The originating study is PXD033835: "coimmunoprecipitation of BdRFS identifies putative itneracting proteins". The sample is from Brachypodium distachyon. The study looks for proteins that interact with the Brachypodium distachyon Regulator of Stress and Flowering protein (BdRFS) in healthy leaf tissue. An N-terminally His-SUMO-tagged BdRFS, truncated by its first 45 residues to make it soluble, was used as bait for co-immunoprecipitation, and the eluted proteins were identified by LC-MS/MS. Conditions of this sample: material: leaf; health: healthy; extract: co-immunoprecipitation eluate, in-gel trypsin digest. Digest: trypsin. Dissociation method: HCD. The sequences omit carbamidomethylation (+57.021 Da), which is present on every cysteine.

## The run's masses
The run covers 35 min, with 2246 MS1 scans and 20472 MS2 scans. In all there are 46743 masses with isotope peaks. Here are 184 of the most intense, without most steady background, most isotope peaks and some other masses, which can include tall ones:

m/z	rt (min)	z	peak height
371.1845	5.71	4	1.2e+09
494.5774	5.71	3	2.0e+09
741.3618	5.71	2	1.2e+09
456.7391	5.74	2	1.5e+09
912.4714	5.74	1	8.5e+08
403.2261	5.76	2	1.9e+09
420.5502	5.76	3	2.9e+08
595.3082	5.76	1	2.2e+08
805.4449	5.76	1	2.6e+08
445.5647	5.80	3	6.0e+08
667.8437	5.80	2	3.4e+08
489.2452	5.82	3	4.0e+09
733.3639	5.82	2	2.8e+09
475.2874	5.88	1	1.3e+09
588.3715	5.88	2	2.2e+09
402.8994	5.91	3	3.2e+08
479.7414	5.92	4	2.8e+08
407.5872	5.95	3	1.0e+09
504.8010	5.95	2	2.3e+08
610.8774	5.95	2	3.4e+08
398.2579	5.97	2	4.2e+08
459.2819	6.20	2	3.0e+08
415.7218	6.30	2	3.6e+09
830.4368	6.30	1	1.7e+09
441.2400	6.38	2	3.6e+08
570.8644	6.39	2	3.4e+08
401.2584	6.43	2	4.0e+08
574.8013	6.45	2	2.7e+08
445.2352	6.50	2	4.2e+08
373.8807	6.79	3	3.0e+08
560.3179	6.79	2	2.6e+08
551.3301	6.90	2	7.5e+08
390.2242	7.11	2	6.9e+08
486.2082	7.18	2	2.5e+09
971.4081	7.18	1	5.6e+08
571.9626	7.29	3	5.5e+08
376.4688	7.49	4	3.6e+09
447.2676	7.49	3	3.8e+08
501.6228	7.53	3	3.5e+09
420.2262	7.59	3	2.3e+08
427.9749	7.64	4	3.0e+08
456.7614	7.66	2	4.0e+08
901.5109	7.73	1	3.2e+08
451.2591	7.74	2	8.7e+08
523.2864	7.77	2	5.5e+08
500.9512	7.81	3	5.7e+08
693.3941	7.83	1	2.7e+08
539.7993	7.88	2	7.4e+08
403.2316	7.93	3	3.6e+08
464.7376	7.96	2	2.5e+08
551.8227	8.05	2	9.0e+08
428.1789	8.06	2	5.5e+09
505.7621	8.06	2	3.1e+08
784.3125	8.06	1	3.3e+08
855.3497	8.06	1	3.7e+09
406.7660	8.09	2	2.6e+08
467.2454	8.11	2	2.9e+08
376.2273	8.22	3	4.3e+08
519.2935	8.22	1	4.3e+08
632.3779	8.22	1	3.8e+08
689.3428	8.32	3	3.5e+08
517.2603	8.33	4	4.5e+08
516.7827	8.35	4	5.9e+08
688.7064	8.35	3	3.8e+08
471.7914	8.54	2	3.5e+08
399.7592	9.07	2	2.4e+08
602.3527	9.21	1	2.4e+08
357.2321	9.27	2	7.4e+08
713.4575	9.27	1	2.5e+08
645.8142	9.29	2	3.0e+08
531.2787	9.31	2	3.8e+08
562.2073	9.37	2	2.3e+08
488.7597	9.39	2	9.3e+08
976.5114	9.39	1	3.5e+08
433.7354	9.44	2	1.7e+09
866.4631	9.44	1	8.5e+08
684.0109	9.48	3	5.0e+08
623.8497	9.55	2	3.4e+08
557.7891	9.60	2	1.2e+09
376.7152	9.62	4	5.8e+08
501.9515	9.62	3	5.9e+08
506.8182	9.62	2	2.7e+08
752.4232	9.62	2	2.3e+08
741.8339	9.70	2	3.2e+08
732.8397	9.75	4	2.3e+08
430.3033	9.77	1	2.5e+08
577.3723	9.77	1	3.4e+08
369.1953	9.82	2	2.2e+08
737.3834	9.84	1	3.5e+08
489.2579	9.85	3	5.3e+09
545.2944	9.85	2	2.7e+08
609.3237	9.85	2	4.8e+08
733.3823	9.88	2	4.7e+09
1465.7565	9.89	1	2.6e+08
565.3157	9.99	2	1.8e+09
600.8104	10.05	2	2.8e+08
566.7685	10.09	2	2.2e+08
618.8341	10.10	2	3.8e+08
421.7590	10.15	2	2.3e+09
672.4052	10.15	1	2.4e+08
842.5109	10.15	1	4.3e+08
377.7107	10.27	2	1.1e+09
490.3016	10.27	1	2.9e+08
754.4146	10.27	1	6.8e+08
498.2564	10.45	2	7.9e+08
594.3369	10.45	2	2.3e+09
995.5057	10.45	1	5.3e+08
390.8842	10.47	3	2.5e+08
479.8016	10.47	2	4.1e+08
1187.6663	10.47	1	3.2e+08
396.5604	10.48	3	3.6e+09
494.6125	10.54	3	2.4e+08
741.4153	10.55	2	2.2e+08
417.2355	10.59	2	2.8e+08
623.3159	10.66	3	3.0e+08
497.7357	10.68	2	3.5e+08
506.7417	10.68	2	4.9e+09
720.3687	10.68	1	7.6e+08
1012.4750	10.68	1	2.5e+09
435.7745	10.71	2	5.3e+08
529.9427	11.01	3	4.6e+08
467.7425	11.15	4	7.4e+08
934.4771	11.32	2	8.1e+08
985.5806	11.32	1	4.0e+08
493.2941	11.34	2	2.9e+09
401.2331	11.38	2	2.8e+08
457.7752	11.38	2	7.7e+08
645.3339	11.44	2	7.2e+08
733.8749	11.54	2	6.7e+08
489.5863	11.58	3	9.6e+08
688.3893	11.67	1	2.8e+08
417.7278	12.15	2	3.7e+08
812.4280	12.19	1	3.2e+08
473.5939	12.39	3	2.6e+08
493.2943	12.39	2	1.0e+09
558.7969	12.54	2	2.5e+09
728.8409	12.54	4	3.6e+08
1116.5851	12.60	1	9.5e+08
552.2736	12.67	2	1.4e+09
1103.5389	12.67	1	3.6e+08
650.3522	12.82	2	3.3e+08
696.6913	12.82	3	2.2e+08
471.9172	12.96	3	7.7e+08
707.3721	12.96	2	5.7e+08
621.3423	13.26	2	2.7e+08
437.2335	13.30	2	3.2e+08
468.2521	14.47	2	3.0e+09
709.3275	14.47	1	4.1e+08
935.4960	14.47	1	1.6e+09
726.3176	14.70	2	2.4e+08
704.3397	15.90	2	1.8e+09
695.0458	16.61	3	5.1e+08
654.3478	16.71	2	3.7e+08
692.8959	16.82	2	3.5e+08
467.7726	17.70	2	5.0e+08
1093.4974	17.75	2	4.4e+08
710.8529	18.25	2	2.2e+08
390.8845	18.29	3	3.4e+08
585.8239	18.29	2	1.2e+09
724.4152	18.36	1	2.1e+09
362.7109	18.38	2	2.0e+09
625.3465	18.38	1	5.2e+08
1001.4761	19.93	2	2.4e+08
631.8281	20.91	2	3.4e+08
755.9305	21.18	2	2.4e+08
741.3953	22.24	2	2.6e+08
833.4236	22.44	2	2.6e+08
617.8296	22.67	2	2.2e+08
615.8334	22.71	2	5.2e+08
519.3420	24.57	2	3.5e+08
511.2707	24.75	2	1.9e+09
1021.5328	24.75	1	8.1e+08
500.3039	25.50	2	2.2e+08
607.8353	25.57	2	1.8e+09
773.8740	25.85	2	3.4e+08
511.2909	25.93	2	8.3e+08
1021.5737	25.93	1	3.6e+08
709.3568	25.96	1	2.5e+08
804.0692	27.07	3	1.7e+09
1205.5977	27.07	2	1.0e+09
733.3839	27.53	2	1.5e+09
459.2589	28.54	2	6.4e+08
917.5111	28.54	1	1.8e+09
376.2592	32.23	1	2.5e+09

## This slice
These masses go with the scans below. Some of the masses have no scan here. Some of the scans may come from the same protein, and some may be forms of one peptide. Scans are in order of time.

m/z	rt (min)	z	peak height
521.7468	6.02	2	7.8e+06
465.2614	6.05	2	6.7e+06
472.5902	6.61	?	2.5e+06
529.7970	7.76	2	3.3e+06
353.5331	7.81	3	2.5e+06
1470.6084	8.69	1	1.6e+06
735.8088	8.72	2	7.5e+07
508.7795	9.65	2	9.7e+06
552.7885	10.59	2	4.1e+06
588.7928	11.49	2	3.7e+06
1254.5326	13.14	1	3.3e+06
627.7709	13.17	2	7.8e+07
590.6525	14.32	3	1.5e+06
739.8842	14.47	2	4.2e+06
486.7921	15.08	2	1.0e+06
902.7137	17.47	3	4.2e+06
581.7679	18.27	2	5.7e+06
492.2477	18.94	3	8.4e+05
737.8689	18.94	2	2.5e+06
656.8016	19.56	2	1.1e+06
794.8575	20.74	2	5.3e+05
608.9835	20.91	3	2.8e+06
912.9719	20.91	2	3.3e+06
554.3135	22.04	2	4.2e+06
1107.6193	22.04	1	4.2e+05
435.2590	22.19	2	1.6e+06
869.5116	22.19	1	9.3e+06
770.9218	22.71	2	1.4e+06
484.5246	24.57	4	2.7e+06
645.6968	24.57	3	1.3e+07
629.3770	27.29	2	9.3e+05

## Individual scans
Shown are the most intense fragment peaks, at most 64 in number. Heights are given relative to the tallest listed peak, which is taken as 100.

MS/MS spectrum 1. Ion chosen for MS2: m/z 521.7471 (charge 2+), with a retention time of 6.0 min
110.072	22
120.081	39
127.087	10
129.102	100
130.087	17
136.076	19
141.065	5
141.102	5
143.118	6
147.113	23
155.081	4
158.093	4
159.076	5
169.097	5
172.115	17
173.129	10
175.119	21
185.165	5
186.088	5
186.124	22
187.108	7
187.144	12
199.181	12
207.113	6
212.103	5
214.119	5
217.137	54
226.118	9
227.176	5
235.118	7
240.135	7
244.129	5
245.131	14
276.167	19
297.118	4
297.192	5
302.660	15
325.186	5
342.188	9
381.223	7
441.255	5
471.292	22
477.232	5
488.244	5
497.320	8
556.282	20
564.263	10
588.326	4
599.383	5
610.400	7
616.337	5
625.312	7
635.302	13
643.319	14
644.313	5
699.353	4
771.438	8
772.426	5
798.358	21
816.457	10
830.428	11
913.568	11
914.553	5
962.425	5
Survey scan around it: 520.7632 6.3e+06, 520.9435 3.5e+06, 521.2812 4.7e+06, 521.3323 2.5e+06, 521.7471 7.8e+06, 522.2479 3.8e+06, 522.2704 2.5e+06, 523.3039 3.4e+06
Assignments: y1 +K (147.113), y4 +SNE (477.232), y5 +S (564.263), y6 +A (635.302), y7 +Y (798.358), b2 +ML (245.131), y1-H2O (129.102), y1-NH3 (130.087), a2 (217.137), imm(Y) (136.076)
Possible identities: {"MLYASSNEK": "strong, 90%"}
Probably co-isolated: RGQVNSFGDKPGGLK/3 at m/z 520.61, with b3 (342.188), b4 (441.255), y5 (471.292), y6 (599.383), y8 (771.438)

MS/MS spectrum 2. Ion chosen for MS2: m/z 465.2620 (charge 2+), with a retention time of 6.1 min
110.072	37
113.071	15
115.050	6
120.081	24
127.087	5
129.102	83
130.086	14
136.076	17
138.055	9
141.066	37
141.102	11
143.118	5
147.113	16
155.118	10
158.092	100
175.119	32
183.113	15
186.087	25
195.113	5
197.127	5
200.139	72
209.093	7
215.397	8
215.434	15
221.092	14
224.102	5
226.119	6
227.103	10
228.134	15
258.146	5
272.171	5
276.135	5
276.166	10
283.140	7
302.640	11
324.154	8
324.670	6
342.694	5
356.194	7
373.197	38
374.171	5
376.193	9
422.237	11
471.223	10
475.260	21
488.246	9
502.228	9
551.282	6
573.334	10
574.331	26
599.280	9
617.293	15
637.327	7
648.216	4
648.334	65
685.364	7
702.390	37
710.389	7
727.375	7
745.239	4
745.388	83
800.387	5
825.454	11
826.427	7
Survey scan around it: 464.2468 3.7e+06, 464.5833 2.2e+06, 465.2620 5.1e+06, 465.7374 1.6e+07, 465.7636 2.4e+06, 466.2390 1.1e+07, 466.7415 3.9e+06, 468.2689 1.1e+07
Assignments: y1 +R (175.119), y3 +SN (376.193), y4 +V (475.260), y5 +V (574.331), y6 +Q (702.390), b2 +NI (228.134), b3 +Q (356.194), y1-NH3 (158.092), y6-NH3 (685.364), y6-H2O²⁺ (342.694), a2 (200.139)
Possible identities: {"NIQVVSNR": "very strong, 99%"}
Probably co-isolated: NAPPEFQK/2 at m/z 465.74, with y1 (147.113), b2 (186.087), b3 (283.140), y3 (422.237), y4 (551.282), y5 (648.334), y6 (745.388)

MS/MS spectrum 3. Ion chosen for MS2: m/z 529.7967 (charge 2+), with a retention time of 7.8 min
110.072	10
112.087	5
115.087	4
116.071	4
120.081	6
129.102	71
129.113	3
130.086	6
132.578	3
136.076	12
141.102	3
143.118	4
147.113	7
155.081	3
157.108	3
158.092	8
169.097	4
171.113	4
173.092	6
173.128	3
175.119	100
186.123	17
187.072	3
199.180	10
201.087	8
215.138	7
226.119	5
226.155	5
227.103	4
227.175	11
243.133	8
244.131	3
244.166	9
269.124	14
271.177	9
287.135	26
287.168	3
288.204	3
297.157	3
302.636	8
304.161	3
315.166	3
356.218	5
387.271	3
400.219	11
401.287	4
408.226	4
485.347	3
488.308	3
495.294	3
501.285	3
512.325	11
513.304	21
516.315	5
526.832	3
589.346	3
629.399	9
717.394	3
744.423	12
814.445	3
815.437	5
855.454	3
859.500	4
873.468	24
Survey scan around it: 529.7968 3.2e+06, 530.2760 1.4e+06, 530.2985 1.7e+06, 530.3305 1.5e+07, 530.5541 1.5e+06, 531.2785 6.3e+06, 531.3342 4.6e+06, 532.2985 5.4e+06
Assignments: y1 +R (175.119), y3 +IV (387.271), y4 +E (516.315), y5 +L (629.399), y6 +D (744.423), y7 +E (873.468), y8²⁺ +K (501.285), b2 +GK (186.123), b3 +E (315.166), y1-H2O (157.108), y1-NH3 (158.092), y7-H2O (855.454), b2-NH3 (169.097), b3-H2O (297.157), a3 (287.168), internal-LEI (356.218), imm(R-NH3) (112.087), imm(R) (129.113)
Possible identities: {"GKEDLEIVR": "very strong, 98%"}

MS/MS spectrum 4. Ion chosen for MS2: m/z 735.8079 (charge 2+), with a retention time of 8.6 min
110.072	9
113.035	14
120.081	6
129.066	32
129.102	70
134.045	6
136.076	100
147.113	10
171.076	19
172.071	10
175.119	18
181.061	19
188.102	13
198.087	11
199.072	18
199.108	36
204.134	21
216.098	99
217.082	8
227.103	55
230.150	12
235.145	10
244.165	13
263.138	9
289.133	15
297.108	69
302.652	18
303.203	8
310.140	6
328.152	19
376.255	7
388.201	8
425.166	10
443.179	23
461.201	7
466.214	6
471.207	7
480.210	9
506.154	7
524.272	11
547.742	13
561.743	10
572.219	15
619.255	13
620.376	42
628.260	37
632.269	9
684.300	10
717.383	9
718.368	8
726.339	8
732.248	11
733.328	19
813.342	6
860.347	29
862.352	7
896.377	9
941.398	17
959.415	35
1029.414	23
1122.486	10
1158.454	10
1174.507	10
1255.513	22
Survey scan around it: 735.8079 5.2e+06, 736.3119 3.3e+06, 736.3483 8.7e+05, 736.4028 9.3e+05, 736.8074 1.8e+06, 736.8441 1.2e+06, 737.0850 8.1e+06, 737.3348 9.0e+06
Assignments: y1 +D (134.045), y2 +Y (297.108), y4 +KV (524.272), y5 +C (684.300), y6 +E (813.342), y8 +TD (1029.414), y9 +E (1158.454), y10 +P (1255.513), y10²⁺ (628.260), b2 +TN (216.098), b10 (1174.507), y10-H2O²⁺ (619.255), b2-H2O (198.087), b2-NH3 (199.072), b4-NH3 (425.166), a2 (188.102), internal-PET-H2O (310.140), internal-PET (328.152), internal-CKV (388.201), internal-PETD (443.179), internal-TDEC (506.154), internal-PETDE (572.219), internal-PETDEC (732.248), imm(Y) (136.076)
Possible identities: {"TNPETDECKVYD": "very strong, 99%"}

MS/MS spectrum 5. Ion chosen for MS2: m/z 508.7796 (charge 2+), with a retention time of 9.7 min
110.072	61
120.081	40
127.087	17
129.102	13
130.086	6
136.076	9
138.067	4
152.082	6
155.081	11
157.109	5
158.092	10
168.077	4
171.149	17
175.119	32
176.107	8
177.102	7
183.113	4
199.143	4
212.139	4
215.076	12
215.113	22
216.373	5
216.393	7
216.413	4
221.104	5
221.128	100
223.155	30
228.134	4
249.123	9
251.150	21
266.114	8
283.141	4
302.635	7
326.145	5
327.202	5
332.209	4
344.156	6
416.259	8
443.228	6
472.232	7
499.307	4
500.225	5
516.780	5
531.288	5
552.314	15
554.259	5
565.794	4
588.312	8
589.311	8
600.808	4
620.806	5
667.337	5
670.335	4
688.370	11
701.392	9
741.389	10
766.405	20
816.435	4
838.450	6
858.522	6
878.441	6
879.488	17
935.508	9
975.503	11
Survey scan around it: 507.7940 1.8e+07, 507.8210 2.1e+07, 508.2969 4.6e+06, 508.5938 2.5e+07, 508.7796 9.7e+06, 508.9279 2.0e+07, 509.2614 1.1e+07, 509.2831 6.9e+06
Assignments: y1 +R (175.119), y4 +YTI (552.314), y5 +D (667.337), y6 +V (766.405), y7 +L (879.488), b2 +HL (251.150), y1-H2O (157.109), y1-NH3 (158.092), b3-H2O (332.209), a2 (223.155), imm(H) (110.072), imm(Y) (136.076)
Possible identities: {"HLVDYTIR": "very strong, 99%"}

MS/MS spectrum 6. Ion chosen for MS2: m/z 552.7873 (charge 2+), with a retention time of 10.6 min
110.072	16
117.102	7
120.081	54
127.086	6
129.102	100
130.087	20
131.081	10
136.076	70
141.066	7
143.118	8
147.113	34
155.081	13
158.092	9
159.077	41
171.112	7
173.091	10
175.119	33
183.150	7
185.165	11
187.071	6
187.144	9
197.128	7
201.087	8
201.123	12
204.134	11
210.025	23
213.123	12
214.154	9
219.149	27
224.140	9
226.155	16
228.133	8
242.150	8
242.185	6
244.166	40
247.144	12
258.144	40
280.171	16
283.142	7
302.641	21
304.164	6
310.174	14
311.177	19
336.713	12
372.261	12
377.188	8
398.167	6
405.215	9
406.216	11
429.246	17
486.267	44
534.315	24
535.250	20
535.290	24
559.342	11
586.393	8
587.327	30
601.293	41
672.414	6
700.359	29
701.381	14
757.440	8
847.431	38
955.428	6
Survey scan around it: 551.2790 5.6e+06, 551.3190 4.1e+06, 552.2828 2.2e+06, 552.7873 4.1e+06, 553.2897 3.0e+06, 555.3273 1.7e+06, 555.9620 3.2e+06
Assignments: y1 +K (147.113), y2 +G (204.134), y5 +PGA (429.246), y6 +G (486.267), y7 +D (601.293), y8 +V (700.359), y9 +F (847.431), b2 +TG (159.077), b3 +V (258.144), b4 +F (405.215), y1-H2O (129.102), y1-NH3 (130.087), b2-H2O (141.066), a2 (131.081), internal-GPGA (283.142), internal-GVF (304.164), imm(F) (120.081)
Possible identities: {"TGVFVDGPGAGK": "very strong, 99%"}

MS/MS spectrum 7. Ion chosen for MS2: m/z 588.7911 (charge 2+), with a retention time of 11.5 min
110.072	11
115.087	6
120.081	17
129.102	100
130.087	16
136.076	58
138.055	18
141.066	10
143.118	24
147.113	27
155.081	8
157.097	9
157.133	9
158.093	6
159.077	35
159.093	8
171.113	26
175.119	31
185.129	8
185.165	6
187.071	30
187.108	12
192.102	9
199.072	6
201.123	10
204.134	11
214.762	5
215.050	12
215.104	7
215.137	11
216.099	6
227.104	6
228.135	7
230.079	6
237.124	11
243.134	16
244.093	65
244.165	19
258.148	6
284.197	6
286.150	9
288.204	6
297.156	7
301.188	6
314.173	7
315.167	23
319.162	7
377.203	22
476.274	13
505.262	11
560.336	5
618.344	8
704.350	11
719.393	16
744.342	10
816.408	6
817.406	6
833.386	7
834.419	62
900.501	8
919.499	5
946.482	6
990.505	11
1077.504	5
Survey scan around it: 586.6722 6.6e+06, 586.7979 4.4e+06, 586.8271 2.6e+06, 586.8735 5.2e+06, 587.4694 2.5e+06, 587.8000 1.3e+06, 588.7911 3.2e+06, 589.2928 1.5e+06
Assignments: y1 +K (147.113), y2 +G (204.134), y3 +D (319.162), y5 +SV (505.262), y6 +I (618.344), y7 +T (719.393), y10 +DNE (1077.504), b2 +VD (215.104), y1-H2O (129.102), y1-NH3 (130.087), a2 (187.108)
Possible identities: {"VDNETISVDGK": "strong, 90%"}

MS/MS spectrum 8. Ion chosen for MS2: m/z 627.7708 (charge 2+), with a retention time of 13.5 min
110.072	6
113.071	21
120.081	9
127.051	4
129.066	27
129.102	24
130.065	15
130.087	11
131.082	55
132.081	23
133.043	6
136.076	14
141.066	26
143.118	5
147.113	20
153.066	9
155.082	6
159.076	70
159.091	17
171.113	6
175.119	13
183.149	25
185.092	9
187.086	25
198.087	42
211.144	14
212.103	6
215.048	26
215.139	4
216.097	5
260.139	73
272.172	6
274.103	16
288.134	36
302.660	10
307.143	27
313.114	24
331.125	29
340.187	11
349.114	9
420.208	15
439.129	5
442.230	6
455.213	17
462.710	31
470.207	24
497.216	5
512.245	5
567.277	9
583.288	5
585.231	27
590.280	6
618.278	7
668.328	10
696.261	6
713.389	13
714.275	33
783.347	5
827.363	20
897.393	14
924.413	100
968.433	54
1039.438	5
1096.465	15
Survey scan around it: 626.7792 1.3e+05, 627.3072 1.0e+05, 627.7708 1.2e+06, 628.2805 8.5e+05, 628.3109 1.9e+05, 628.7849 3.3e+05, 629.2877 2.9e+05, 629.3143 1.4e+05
Assignments: y1 +K (147.113), y2 +C (307.143), y3 +Y (470.207), y4 +D (585.231), y5 +E (714.275), y6 +L (827.363), y7 +P (924.413), y7²⁺ (462.710), y8 +D (1039.438), y9 +G (1096.465), b2 +GT (159.076), b3 +G (216.097), b4 +D (331.125), y1-H2O (129.102), y1-NH3 (130.087), y5-H2O (696.261), b2-H2O (141.066), b3-H2O (198.087), b4-H2O (313.114), a2 (131.082), internal-PL-CO (183.149), internal-PL (211.144), internal-TGD (274.103), internal-PLE (340.187), internal-DYC (439.129), internal-DPLE (455.213), internal-PLEDY (618.278), imm(C(cam)) (133.043), imm(Y) (136.076)
Possible identities: {"GTGDPLEDYCK": "very strong, 99%"}

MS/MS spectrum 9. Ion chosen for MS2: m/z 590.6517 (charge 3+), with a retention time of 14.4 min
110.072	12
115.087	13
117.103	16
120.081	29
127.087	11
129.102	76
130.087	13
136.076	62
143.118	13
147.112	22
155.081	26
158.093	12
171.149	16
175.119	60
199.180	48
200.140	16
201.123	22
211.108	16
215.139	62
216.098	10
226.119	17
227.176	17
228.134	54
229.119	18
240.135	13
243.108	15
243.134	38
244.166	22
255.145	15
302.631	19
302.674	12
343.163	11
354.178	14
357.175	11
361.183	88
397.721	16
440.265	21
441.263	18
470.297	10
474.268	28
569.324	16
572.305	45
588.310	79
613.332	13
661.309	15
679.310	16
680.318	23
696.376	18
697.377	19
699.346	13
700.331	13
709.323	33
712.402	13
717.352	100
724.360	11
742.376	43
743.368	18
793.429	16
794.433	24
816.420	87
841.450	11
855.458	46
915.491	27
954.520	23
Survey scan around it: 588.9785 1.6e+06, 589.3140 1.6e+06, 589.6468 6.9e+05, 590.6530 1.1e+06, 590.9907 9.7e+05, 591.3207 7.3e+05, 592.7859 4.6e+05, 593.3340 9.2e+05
Assignments: y1 +R (175.119), y3 +GE (361.183), y4 +I (474.268), y5 +N (588.310), y6 +E (717.352), y7 +V (816.420), y8 +V (915.491), b2 +LE (243.134), b3 +N (357.175), b5 +QK (613.332), b6 +E (742.376), b7 +I (855.458), b8 +V (954.520), y1-NH3 (158.093), y6-H2O (699.346), y6-NH3 (700.331), b6-H2O (724.360), b12-H2O²⁺ (696.376), a2 (215.139), internal-NI-CO (200.140), internal-VE-CO (201.123), internal-VE-H2O (211.108), internal-NI (228.134), internal-VE (229.119), internal-NQ (243.108), internal-VEN (343.163), internal-KEIV (470.297)
Possible identities: {"LENQKEIVVENIGER": "very strong, 99%"}

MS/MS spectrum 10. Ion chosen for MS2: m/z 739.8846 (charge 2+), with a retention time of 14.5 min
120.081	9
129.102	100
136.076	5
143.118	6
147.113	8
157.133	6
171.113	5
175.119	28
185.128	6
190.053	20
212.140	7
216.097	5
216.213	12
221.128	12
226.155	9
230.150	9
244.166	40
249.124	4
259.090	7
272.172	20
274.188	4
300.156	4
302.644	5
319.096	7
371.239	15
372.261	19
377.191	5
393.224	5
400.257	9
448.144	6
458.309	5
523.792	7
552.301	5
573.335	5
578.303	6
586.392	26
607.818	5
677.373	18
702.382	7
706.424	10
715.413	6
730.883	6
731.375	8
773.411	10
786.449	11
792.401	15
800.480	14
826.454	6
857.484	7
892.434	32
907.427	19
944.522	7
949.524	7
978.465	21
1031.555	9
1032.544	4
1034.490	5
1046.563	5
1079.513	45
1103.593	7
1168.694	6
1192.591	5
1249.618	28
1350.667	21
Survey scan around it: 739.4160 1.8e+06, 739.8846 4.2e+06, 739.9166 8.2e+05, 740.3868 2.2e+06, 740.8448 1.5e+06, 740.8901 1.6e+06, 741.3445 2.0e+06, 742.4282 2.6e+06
Assignments: y1 +R (175.119), y3 +AF (393.224), y5 +NA (578.303), y6 +V (677.373), y7 +D (792.401), y8 +D (907.427), y9 +A (978.465), y10 +T (1079.513), y11 +I (1192.591), y12 +G (1249.618), y13 +T (1350.667), b2 +KT (230.150), b4 +GI (400.257), b2-H2O (212.140), a4 (372.261), parent-H2O²⁺ (730.883), parent-NH3²⁺ (731.375), imm(F) (120.081)
Possible identities: {"KTGITADDVNAAFR": "very strong, 99%"}

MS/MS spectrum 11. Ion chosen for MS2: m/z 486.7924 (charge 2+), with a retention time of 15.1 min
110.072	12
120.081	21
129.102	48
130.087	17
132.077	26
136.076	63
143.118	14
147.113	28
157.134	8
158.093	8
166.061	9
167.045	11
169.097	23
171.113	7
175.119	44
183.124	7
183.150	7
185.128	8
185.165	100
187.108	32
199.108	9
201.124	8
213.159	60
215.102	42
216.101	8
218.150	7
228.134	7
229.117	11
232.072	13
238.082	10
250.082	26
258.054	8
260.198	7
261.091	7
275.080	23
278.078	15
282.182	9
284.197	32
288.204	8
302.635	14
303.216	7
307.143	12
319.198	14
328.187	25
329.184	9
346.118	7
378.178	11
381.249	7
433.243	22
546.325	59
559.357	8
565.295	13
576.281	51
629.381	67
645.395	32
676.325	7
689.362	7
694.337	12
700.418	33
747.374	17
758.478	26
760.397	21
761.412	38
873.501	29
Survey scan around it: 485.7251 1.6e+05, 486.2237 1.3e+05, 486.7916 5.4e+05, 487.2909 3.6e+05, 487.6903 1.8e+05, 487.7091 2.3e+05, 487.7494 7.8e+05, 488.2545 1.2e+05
Assignments: y1 +K (147.113), y2 +A (218.150), y3 +T (319.198), y4 +N (433.243), y5 +I (546.325), y6 +V (645.395), y7 +L (758.478), y8 +D (873.501), b2 +VD (215.102), b3 +L (328.187), y1-H2O (129.102), y1-NH3 (130.087), y2-NH3 (201.124), a2 (187.108), internal-INT (329.184)
Possible identities: {"VDLVINTAK": "very strong, 99%"}

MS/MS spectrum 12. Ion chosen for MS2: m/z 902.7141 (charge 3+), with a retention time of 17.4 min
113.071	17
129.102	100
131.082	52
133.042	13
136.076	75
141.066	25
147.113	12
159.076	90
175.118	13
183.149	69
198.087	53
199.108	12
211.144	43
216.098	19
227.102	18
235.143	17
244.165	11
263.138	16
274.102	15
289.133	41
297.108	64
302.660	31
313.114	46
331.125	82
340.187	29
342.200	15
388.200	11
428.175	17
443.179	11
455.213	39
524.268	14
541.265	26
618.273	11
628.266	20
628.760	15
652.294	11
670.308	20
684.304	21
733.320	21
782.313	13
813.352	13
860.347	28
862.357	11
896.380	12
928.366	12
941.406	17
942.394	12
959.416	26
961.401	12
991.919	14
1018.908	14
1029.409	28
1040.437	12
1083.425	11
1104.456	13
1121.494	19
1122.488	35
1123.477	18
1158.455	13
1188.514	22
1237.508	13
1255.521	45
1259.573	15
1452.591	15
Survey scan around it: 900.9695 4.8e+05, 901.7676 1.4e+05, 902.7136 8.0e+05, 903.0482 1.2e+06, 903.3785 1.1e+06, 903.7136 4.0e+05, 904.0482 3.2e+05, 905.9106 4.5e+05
Against scan 4, the neutral mass is about 1235.52 Da heavier. Shared peaks include scan 4's y2, y4, y5, y6, y8, y9, y10 and y10²⁺.
Assignments: y2 +YD (297.108), y4 +KV (524.268), y5 +C (684.304), y6 +E (813.352), y7 +D (928.366), y8 +T (1029.409), y9 +E (1158.455), y10 +P (1255.521), y10²⁺ (628.266), y15²⁺ (961.401), y16²⁺ +D (1018.908), y17²⁺ +E (1083.425), y19²⁺ +PL (1188.514), b2 +GT (159.076), b3 +G (216.098), b4 +D (331.125), b5 +P (428.175), b6 +L (541.265), b7 +E (670.308), y10-H2O (1237.508), y12-H2O (1452.591), b2-H2O (141.066), b3-H2O (198.087), b4-H2O (313.114), b7-H2O (652.294), a2 (131.082), internal-PL-CO (183.149), internal-PE-CO (199.108), internal-PL (211.144), internal-PE (227.102), internal-VY-CO (235.143), internal-VY (263.138), internal-TGD (274.102), internal-CK (289.133), internal-PLE (340.187), internal-CKV (388.200), internal-PETD (443.179), internal-DPLE (455.213), internal-PLEDY (618.273), imm(C(cam)) (133.042), imm(Y) (136.076)
Possible identities: {"GTGDPLEDYCKTNPETDECKVYD": "very strong, 99%"}

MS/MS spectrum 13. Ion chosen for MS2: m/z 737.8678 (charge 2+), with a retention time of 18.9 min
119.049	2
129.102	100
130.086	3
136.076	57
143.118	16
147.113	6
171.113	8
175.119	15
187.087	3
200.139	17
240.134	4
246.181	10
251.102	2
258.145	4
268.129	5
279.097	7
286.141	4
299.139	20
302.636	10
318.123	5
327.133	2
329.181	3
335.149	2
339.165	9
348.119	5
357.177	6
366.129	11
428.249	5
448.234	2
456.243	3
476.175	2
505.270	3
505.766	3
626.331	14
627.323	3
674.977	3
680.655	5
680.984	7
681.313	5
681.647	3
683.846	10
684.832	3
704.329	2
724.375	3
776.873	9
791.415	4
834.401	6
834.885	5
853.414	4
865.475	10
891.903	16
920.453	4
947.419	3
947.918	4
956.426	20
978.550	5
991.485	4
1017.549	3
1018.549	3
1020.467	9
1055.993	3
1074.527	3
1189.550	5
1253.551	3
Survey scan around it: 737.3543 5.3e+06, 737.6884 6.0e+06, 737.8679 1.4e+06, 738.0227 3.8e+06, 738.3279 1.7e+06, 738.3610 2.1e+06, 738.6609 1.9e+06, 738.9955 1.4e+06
Assignments: y1 +K (147.113), y2 +V (246.181), y8 (865.475), b2 +YD (279.097), b3 +S (366.129), y1-H2O (129.102), y1-NH3 (130.086), b3-H2O (348.119), a2 (251.102), internal-ADV (286.141), imm(Y) (136.076)
Possible identities: {"YDSMLGTFKADVK": "very strong, 99%"}

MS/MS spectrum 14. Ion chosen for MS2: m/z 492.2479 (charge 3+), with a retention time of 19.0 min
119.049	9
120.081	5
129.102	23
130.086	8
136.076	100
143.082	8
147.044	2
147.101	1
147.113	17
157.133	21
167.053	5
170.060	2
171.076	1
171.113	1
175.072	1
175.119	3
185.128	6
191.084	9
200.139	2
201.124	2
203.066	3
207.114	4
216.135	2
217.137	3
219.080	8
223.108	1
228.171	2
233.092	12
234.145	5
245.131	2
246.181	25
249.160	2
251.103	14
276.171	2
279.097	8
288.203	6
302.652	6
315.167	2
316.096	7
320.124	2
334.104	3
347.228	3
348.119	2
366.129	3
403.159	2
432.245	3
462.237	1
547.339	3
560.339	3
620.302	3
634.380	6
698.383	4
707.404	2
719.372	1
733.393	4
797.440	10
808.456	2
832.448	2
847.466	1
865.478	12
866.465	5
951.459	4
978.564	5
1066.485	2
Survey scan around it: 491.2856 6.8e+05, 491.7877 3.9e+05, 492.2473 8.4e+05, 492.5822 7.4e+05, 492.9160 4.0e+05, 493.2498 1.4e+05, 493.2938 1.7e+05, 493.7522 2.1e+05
The same neutral mass as scan 13, in a different charge state and at about the same time. Shared peaks include scan 13's b2, b3, y1, y2 and y8.
Assignments: y1 +K (147.113), y2 +V (246.181), y4 +AD (432.245), y5 +K (560.339), y6 +F (707.404), y7 +T (808.456), y8 +G (865.478), y9 +L (978.564), b2 +YD (279.097), b3 +S (366.129), y1-H2O (129.102), y1-NH3 (130.086), y2-H2O (228.171), y8-H2O (847.466), b3-H2O (348.119), a2 (251.103), internal-LG (171.113), internal-DS-CO (175.072), internal-SM-CO (191.084), internal-KA (200.139), internal-DS (203.066), internal-ML-CO (217.137), internal-SM (219.080), internal-ML (245.131), internal-FK (276.171), internal-KAD (315.167), internal-DSM-H2O (316.096), internal-DSM (334.104), internal-FKAD (462.237), imm(F) (120.081), imm(Y) (136.076)
Possible identities: {"YDSMLGTFKADVK": "very strong, 99%"}

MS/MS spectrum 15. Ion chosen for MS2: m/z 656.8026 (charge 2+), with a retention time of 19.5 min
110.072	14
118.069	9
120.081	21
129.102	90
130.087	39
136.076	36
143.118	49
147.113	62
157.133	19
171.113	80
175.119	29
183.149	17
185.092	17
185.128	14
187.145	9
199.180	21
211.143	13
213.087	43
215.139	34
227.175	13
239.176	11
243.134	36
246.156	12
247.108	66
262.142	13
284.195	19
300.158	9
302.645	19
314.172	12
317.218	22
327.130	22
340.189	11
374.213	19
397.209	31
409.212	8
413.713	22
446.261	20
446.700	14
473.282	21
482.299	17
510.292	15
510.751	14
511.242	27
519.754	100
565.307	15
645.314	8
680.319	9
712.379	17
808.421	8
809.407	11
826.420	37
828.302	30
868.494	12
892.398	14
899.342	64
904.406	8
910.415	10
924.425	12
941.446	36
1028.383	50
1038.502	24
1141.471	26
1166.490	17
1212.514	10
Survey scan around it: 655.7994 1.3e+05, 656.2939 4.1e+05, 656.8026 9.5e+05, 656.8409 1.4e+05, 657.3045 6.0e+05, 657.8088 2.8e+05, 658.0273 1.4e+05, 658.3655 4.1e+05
Assignments: y1 +K (147.113), y2 +D (262.142), y3 +F (409.212), y4 +R (565.307), y5 +F (712.379), y6 +N (826.420), y6²⁺ (413.713), y7 +D (941.446), y8 +P (1038.502), y8²⁺ (519.754), b9 (1166.490), y1-H2O (129.102), y1-NH3 (130.087), y7-NH3 (924.425), y8-H2O²⁺ (510.751), y8-NH3²⁺ (511.242), a2 (247.108), internal-PDN (327.130), imm(F) (120.081), imm(Y) (136.076)
Possible identities: {"(pyro)-QYPDNFRFDK": "very strong, 99%"}

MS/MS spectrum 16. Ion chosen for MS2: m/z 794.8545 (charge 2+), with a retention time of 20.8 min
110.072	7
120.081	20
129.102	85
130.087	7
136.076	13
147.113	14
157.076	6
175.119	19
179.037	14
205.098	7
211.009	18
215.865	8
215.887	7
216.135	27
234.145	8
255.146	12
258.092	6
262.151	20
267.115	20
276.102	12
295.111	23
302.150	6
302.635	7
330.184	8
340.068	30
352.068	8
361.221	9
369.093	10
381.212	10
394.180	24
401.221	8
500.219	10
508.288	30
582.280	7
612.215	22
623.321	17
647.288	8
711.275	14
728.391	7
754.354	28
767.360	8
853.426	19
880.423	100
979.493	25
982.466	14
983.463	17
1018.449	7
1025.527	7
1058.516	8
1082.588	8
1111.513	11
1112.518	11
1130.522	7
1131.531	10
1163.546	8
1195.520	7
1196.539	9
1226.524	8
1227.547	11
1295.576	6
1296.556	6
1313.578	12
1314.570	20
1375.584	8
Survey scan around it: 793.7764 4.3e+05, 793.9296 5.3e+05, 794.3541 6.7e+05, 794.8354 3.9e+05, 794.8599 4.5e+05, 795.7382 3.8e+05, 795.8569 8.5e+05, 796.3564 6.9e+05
Assignments: no assignments
Possible identities: none found
A peptide near this m/z would explain some peaks: AGM(ox)SDEEVMDFVSR/2 at m/z 794.84, with y1 (175.119), y2 (262.151), b3 (276.102), y3 (361.221), y4 (508.288), y6 (754.354), y7 (853.426), y8 (982.466), y9 (1111.513)

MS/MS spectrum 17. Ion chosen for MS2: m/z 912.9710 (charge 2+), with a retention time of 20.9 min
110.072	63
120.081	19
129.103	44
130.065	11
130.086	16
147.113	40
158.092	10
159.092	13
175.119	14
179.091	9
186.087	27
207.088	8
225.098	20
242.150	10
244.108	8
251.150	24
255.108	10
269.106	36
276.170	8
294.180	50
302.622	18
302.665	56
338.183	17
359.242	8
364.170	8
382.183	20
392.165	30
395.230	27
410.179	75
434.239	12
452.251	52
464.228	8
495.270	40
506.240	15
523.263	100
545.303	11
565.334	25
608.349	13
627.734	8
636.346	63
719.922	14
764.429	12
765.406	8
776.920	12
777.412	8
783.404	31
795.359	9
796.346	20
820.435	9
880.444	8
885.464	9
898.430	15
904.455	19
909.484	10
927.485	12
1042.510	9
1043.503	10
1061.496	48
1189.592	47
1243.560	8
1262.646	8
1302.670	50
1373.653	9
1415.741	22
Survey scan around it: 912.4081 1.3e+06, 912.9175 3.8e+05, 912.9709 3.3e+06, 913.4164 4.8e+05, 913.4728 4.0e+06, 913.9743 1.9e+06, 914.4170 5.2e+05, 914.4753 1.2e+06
Assignments: y1 +K (147.113), y2 +F (294.180), y3 +T (395.230), y4 +G (452.251), y5 +L (565.334), y7 +SM (783.404), y8 +D (898.430), y9 +Y (1061.496), y10 +K (1189.592), y11 +L (1302.670), y12 +L (1415.741), y13²⁺ +H (776.920), y14²⁺ +S (820.435), b2 +NA (186.087), b4 +SH (410.179), b5 +L (523.263), b6 +L (636.346), b7 +K (764.429), y1-H2O (129.103), y1-NH3 (130.086), y2-H2O (276.170), y4-H2O (434.239), y7-H2O (765.406), y9-H2O (1043.503), b3-H2O (255.108), b4-H2O (392.165), b5-NH3 (506.240), b8-H2O (909.484), b11-NH3 (1243.560), a2 (158.092), a4 (382.183), a5 (495.270), a6 (608.349), parent-NH3²⁺ (904.455), internal-SH-H2O (207.088), internal-SH (225.098), internal-HL (251.150), internal-SHL (338.183), imm(H) (110.072), imm(F) (120.081)
Possible identities: {"NASHLLKYDSMLGTFK": "very strong, 99%"}

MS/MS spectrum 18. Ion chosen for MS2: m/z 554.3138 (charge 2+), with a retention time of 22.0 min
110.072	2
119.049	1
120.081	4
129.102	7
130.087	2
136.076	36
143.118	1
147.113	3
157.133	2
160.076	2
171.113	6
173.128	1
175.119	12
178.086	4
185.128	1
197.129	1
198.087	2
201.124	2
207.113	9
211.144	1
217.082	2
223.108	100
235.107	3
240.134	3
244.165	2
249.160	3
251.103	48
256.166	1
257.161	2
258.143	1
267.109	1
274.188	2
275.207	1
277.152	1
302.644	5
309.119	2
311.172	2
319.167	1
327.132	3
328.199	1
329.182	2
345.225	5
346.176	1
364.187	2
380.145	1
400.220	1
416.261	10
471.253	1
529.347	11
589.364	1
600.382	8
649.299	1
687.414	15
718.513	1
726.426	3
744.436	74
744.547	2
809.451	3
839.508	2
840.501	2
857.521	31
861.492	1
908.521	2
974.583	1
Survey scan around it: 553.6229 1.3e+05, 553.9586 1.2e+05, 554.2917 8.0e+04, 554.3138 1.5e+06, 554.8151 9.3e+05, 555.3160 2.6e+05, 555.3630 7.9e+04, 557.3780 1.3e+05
Assignments: y1 +R (175.119), y2 +V (274.188), y3 +A (345.225), y4 +A (416.261), y5 +L (529.347), y6 +A (600.382), y7 +S (687.414), y8 +G (744.436), y9 +I (857.521), b2 +SY (251.103), b3 +I (364.187), y2-NH3 (257.161), y3-NH3 (328.199), y8-H2O (726.426), y9-H2O (839.508), y9-NH3 (840.501), b3-H2O (346.176), a2 (223.108), internal-IG-CO (143.118), internal-AL-CO (157.133), internal-IG (171.113), internal-AL (185.128), internal-IGS-H2O (240.134), internal-ALA (256.166), internal-IGS (258.143), internal-IGSA (329.182), imm(Y) (136.076)
Possible identities: {"SYIGSALAAVR": "very strong, 99%"}

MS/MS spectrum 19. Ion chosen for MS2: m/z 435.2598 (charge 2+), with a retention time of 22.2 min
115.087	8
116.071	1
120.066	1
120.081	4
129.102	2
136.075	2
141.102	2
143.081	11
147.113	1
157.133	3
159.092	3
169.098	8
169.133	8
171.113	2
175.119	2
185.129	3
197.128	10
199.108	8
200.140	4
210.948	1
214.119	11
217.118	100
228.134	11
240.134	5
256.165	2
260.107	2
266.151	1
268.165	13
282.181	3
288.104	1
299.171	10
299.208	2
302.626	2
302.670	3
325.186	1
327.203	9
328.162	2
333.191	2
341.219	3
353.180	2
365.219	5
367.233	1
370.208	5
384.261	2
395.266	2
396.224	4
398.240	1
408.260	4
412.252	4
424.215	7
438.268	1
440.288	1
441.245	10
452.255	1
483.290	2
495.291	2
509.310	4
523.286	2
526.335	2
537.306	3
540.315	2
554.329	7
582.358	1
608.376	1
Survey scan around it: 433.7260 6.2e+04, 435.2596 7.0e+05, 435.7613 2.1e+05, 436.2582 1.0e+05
Assignments: y1 +T (120.066), y2 +P (217.118), b2 +AA (143.081), b3 +A (214.119), b4 +L (327.203), b5 +N (441.245), b6 +I (554.329), y2-H2O (199.108), b5-NH3 (424.215), b6-NH3 (537.306), a2 (115.087), a4 (299.208), a6 (526.335), internal-AL-CO (157.133), internal-VP-CO (169.133), internal-AL (185.129), internal-VP (197.128), internal-LN-CO (200.140), internal-LN (228.134), internal-AAL (256.165), internal-ALN (299.171), internal-LNI (341.219), internal-AALN (370.208), internal-ALNI (412.252), internal-LNIV (440.288)
Possible identities: {"AAALNIVPT": "very strong, 99%"}

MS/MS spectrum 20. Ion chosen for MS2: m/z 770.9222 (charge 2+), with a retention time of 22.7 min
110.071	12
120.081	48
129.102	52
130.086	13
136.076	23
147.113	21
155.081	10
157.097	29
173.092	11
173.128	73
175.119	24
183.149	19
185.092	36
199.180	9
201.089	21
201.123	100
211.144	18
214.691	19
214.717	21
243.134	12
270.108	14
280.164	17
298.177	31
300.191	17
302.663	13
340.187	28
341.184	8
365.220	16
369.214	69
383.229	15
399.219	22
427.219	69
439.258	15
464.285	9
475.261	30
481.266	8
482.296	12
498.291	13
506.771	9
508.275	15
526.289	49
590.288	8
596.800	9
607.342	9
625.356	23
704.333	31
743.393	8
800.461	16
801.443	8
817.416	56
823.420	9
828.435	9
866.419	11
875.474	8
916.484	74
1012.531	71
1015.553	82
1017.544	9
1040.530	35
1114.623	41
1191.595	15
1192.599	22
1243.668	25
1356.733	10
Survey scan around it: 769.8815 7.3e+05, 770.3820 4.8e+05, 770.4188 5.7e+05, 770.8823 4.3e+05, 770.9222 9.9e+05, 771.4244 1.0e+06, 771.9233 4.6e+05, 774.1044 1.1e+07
Assignments: y1 +R (175.119), y5 (475.261), y6 +D (590.288), y7 +N (704.333), y8 +I (817.416), y9 +V (916.484), y10 +V (1015.553), y10²⁺ (508.275), y11 +V (1114.623), y12 +E (1243.668), b2 +SP (185.092), b3 +L (298.177), b4 +E (427.219), b5 +V (526.289), b6 +V (625.356), b3-H2O (280.164), b6-H2O (607.342), a2 (157.097), a5 (498.291), internal-PL-CO (183.149), internal-PL (211.144), internal-LE (243.134), internal-PLE (340.187), internal-PLEV (439.258)
Possible identities: {"SPLEVVVINDSGGVR": "very strong, 99%"}

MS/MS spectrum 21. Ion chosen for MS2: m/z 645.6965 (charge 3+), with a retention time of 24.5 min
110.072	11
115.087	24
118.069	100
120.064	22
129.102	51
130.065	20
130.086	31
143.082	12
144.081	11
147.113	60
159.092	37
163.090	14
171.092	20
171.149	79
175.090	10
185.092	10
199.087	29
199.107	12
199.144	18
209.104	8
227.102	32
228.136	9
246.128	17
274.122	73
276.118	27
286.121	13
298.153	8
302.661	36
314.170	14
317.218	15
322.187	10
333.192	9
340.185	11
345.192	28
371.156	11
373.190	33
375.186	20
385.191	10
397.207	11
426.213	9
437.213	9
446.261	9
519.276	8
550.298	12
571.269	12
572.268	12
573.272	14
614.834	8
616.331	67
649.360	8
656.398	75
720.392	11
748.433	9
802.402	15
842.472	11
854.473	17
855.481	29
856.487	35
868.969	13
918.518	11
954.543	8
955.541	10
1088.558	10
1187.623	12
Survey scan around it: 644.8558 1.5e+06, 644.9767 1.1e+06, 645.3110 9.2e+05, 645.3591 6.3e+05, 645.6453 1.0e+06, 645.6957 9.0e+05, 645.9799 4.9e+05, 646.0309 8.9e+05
Assignments: y1 +K (147.113), y5 (519.276), y6 +P (616.331), y7 +W (802.402), y16²⁺ (868.969), b2 +VV (199.144), b3 +D (314.170), b7 (748.433), y1-H2O (129.102), y1-NH3 (130.086), a2 (171.149), internal-LAH (322.187), internal-PGSE (371.156), internal-DLAH (437.213), imm(H) (110.072), imm(W) (159.092)
Possible identities: {"VVDLAHLVASKWPGSEVK": "very strong, 99%"}

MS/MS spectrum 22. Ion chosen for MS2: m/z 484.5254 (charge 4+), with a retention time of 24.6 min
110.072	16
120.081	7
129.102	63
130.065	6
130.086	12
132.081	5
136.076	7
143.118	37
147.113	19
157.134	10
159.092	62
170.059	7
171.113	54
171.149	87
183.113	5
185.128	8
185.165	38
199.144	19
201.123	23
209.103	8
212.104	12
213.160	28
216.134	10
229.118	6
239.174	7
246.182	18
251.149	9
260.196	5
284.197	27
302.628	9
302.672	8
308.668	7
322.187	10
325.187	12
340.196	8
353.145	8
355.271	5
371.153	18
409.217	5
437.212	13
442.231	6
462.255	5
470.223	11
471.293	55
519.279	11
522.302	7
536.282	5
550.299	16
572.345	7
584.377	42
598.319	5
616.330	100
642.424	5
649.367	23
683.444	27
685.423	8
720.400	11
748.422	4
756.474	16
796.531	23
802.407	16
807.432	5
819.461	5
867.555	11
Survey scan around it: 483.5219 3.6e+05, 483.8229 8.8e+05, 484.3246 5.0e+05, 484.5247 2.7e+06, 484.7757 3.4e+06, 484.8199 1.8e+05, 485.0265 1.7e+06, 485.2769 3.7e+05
The same neutral mass as scan 21, in a different charge state and at about the same time. Shared peaks include that scan's b2, y1, y5, y6 and y7.
Assignments: y1 +K (147.113), y2 +V (246.182), y4 +SE (462.255), y5 +G (519.279), y6 +P (616.330), y6²⁺ (308.668), y7 +W (802.407), b2 +VV (199.144), y1-H2O (129.102), y1-NH3 (130.086), y6-H2O (598.319), y10-NH3²⁺ (536.282), a2 (171.149), internal-LVA (284.197), internal-LAH (322.187), internal-PGSE (371.153), internal-DLAH (437.212), internal-PGSEV (470.223), imm(H) (110.072), imm(W) (159.092)
Possible identities: {"VVDLAHLVASKWPGSEVK": "strong, 90%"}

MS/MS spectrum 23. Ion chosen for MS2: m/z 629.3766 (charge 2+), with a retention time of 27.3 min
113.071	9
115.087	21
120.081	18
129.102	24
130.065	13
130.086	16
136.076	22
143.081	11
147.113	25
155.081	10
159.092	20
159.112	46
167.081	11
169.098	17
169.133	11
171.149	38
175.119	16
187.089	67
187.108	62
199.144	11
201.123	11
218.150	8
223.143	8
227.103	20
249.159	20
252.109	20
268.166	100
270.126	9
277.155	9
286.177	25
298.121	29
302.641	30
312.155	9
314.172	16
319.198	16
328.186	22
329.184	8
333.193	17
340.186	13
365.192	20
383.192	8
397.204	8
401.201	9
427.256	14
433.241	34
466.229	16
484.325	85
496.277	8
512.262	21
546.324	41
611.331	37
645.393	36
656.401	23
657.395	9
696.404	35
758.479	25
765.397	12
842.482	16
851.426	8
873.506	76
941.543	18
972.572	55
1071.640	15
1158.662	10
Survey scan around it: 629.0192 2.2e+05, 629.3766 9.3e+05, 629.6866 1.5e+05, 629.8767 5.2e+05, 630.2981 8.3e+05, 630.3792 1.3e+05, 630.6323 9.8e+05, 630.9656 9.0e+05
Compared with scan 11, the neutral mass is about 285.17 Da heavier. Shared peaks include that scan's y1, y2, y3, y4, y5, y6, y7 and y8.
Assignments: y1 +K (147.113), y2 +A (218.150), y3 +T (319.198), y4 +N (433.241), y5 +I (546.324), y6 +V (645.393), y7 +L (758.479), y8 +D (873.506), y9 +V (972.572), y10 +V (1071.640), y11 +S (1158.662), b2 +VS (187.108), b3 +V (286.177), y1-H2O (129.102), y1-NH3 (130.086), y2-NH3 (201.123), b2-H2O (169.098), b3-H2O (268.166), a2 (159.112), internal-VV-CO (171.149), internal-VV (199.144), internal-VVD (314.172), internal-VDL (328.186), internal-INT (329.184), internal-SVVD (401.201), internal-VVDL (427.256)
Possible identities: {"VSVVDLVINTAK": "very strong, 99%"}

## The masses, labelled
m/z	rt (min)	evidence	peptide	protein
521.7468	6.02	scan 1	MLYASSNEK	ADF-H domain-containing protein (I1GLK0)
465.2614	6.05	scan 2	NIQVVSNR	Glyceraldehyde-3-phosphate dehydrogenase (A0A0Q3LKL4)
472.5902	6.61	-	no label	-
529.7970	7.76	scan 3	GKEDLEIVR	Selenoprotein O (I1GYQ8)
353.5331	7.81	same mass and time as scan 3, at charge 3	GKEDLEIVR	Selenoprotein O (I1GYQ8)
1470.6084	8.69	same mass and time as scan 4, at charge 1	TNPETDECKVYD	Glyceraldehyde-3-phosphate dehydrogenase (A0A0Q3LKL4)
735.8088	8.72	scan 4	TNPETDECKVYD	Glyceraldehyde-3-phosphate dehydrogenase (A0A0Q3LKL4)
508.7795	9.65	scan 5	HLVDYTIR	Selenoprotein O (I1GYQ8)
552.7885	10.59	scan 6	TGVFVDGPGAGK	Glyceraldehyde-3-phosphate dehydrogenase (A0A0Q3LKL4)
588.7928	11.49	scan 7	VDNETISVDGK	Glyceraldehyde-3-phosphate dehydrogenase (A0A0Q3LKL4)
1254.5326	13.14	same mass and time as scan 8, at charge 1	GTGDPLEDYCK	Glyceraldehyde-3-phosphate dehydrogenase (A0A0Q3LKL4)
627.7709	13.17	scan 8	GTGDPLEDYCK	Glyceraldehyde-3-phosphate dehydrogenase (A0A0Q3LKL4)
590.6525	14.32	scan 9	LENQKEIVVENIGER	ADF-H domain-containing protein (I1GLK0)
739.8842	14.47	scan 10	KTGITADDVNAAFR	Glyceraldehyde-3-phosphate dehydrogenase (A0A0Q3LKL4)
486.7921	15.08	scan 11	VDLVINTAK	Glyceraldehyde-3-phosphate dehydrogenase (A0A0Q3LKL4)
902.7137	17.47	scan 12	GTGDPLEDYCKTNPETDECKVYD	Glyceraldehyde-3-phosphate dehydrogenase (A0A0Q3LKL4)
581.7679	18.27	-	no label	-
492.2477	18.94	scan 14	YDSMLGTFKADVK	Glyceraldehyde-3-phosphate dehydrogenase (A0A0Q3LKL4)
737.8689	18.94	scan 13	YDSMLGTFKADVK	Glyceraldehyde-3-phosphate dehydrogenase (A0A0Q3LKL4)
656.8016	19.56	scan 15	(pyro)-QYPDNFRFDK	Ferredoxin--NADP reductase, chloroplastic (I1GMK0)
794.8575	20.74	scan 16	no label	-
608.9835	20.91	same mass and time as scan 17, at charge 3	NASHLLKYDSMLGTFK	Glyceraldehyde-3-phosphate dehydrogenase (A0A0Q3LKL4)
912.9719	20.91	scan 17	NASHLLKYDSMLGTFK	Glyceraldehyde-3-phosphate dehydrogenase (A0A0Q3LKL4)
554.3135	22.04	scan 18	SYIGSALAAVR	4-hydroxy-7-methoxy-3-oxo-3,4-dihydro-2H-1,4-benzoxazin-2-yl glucosidebeta-D-glucosidase (I1HUV1)
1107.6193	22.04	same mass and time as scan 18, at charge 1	SYIGSALAAVR	4-hydroxy-7-methoxy-3-oxo-3,4-dihydro-2H-1,4-benzoxazin-2-yl glucosidebeta-D-glucosidase (I1HUV1)
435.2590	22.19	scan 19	AAALNIVPT	Glyceraldehyde-3-phosphate dehydrogenase (A0A0Q3LKL4)
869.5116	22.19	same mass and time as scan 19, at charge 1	AAALNIVPT	Glyceraldehyde-3-phosphate dehydrogenase (A0A0Q3LKL4)
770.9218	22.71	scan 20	SPLEVVVINDSGGVR	Glyceraldehyde-3-phosphate dehydrogenase (A0A0Q3LKL4)
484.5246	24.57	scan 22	VVDLAHLVASKWPGSEVK	Glyceraldehyde-3-phosphate dehydrogenase (A0A0Q3LKL4)
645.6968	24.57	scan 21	VVDLAHLVASKWPGSEVK	Glyceraldehyde-3-phosphate dehydrogenase (A0A0Q3LKL4)
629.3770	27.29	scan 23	VSVVDLVINTAK	Glyceraldehyde-3-phosphate dehydrogenase (A0A0Q3LKL4)

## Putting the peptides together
- Scans 1 and 9: 2 peptides of ADF-H domain-containing protein (LOC100839676, I1GLK0). These scans cover residues 34-48 and 100-108 of its 138 residues.
- Scans 2, 4, 6, 7, 8, 10, 11, 12, 13, 14, 17, 19, 20, 21, 22 and 23: 14 peptides of Glyceraldehyde-3-phosphate dehydrogenase (LOC100829538, A0A0Q3LKL4). These scans cover residues 105-139, 141-159, 178-189, 282-290, 321-345 and 406-446 of its 446 residues.
- Scans 3 and 5: 2 peptides of Selenoprotein O (LOC100838071, I1GYQ8). These scans cover residues 302-318 of its 631 residues.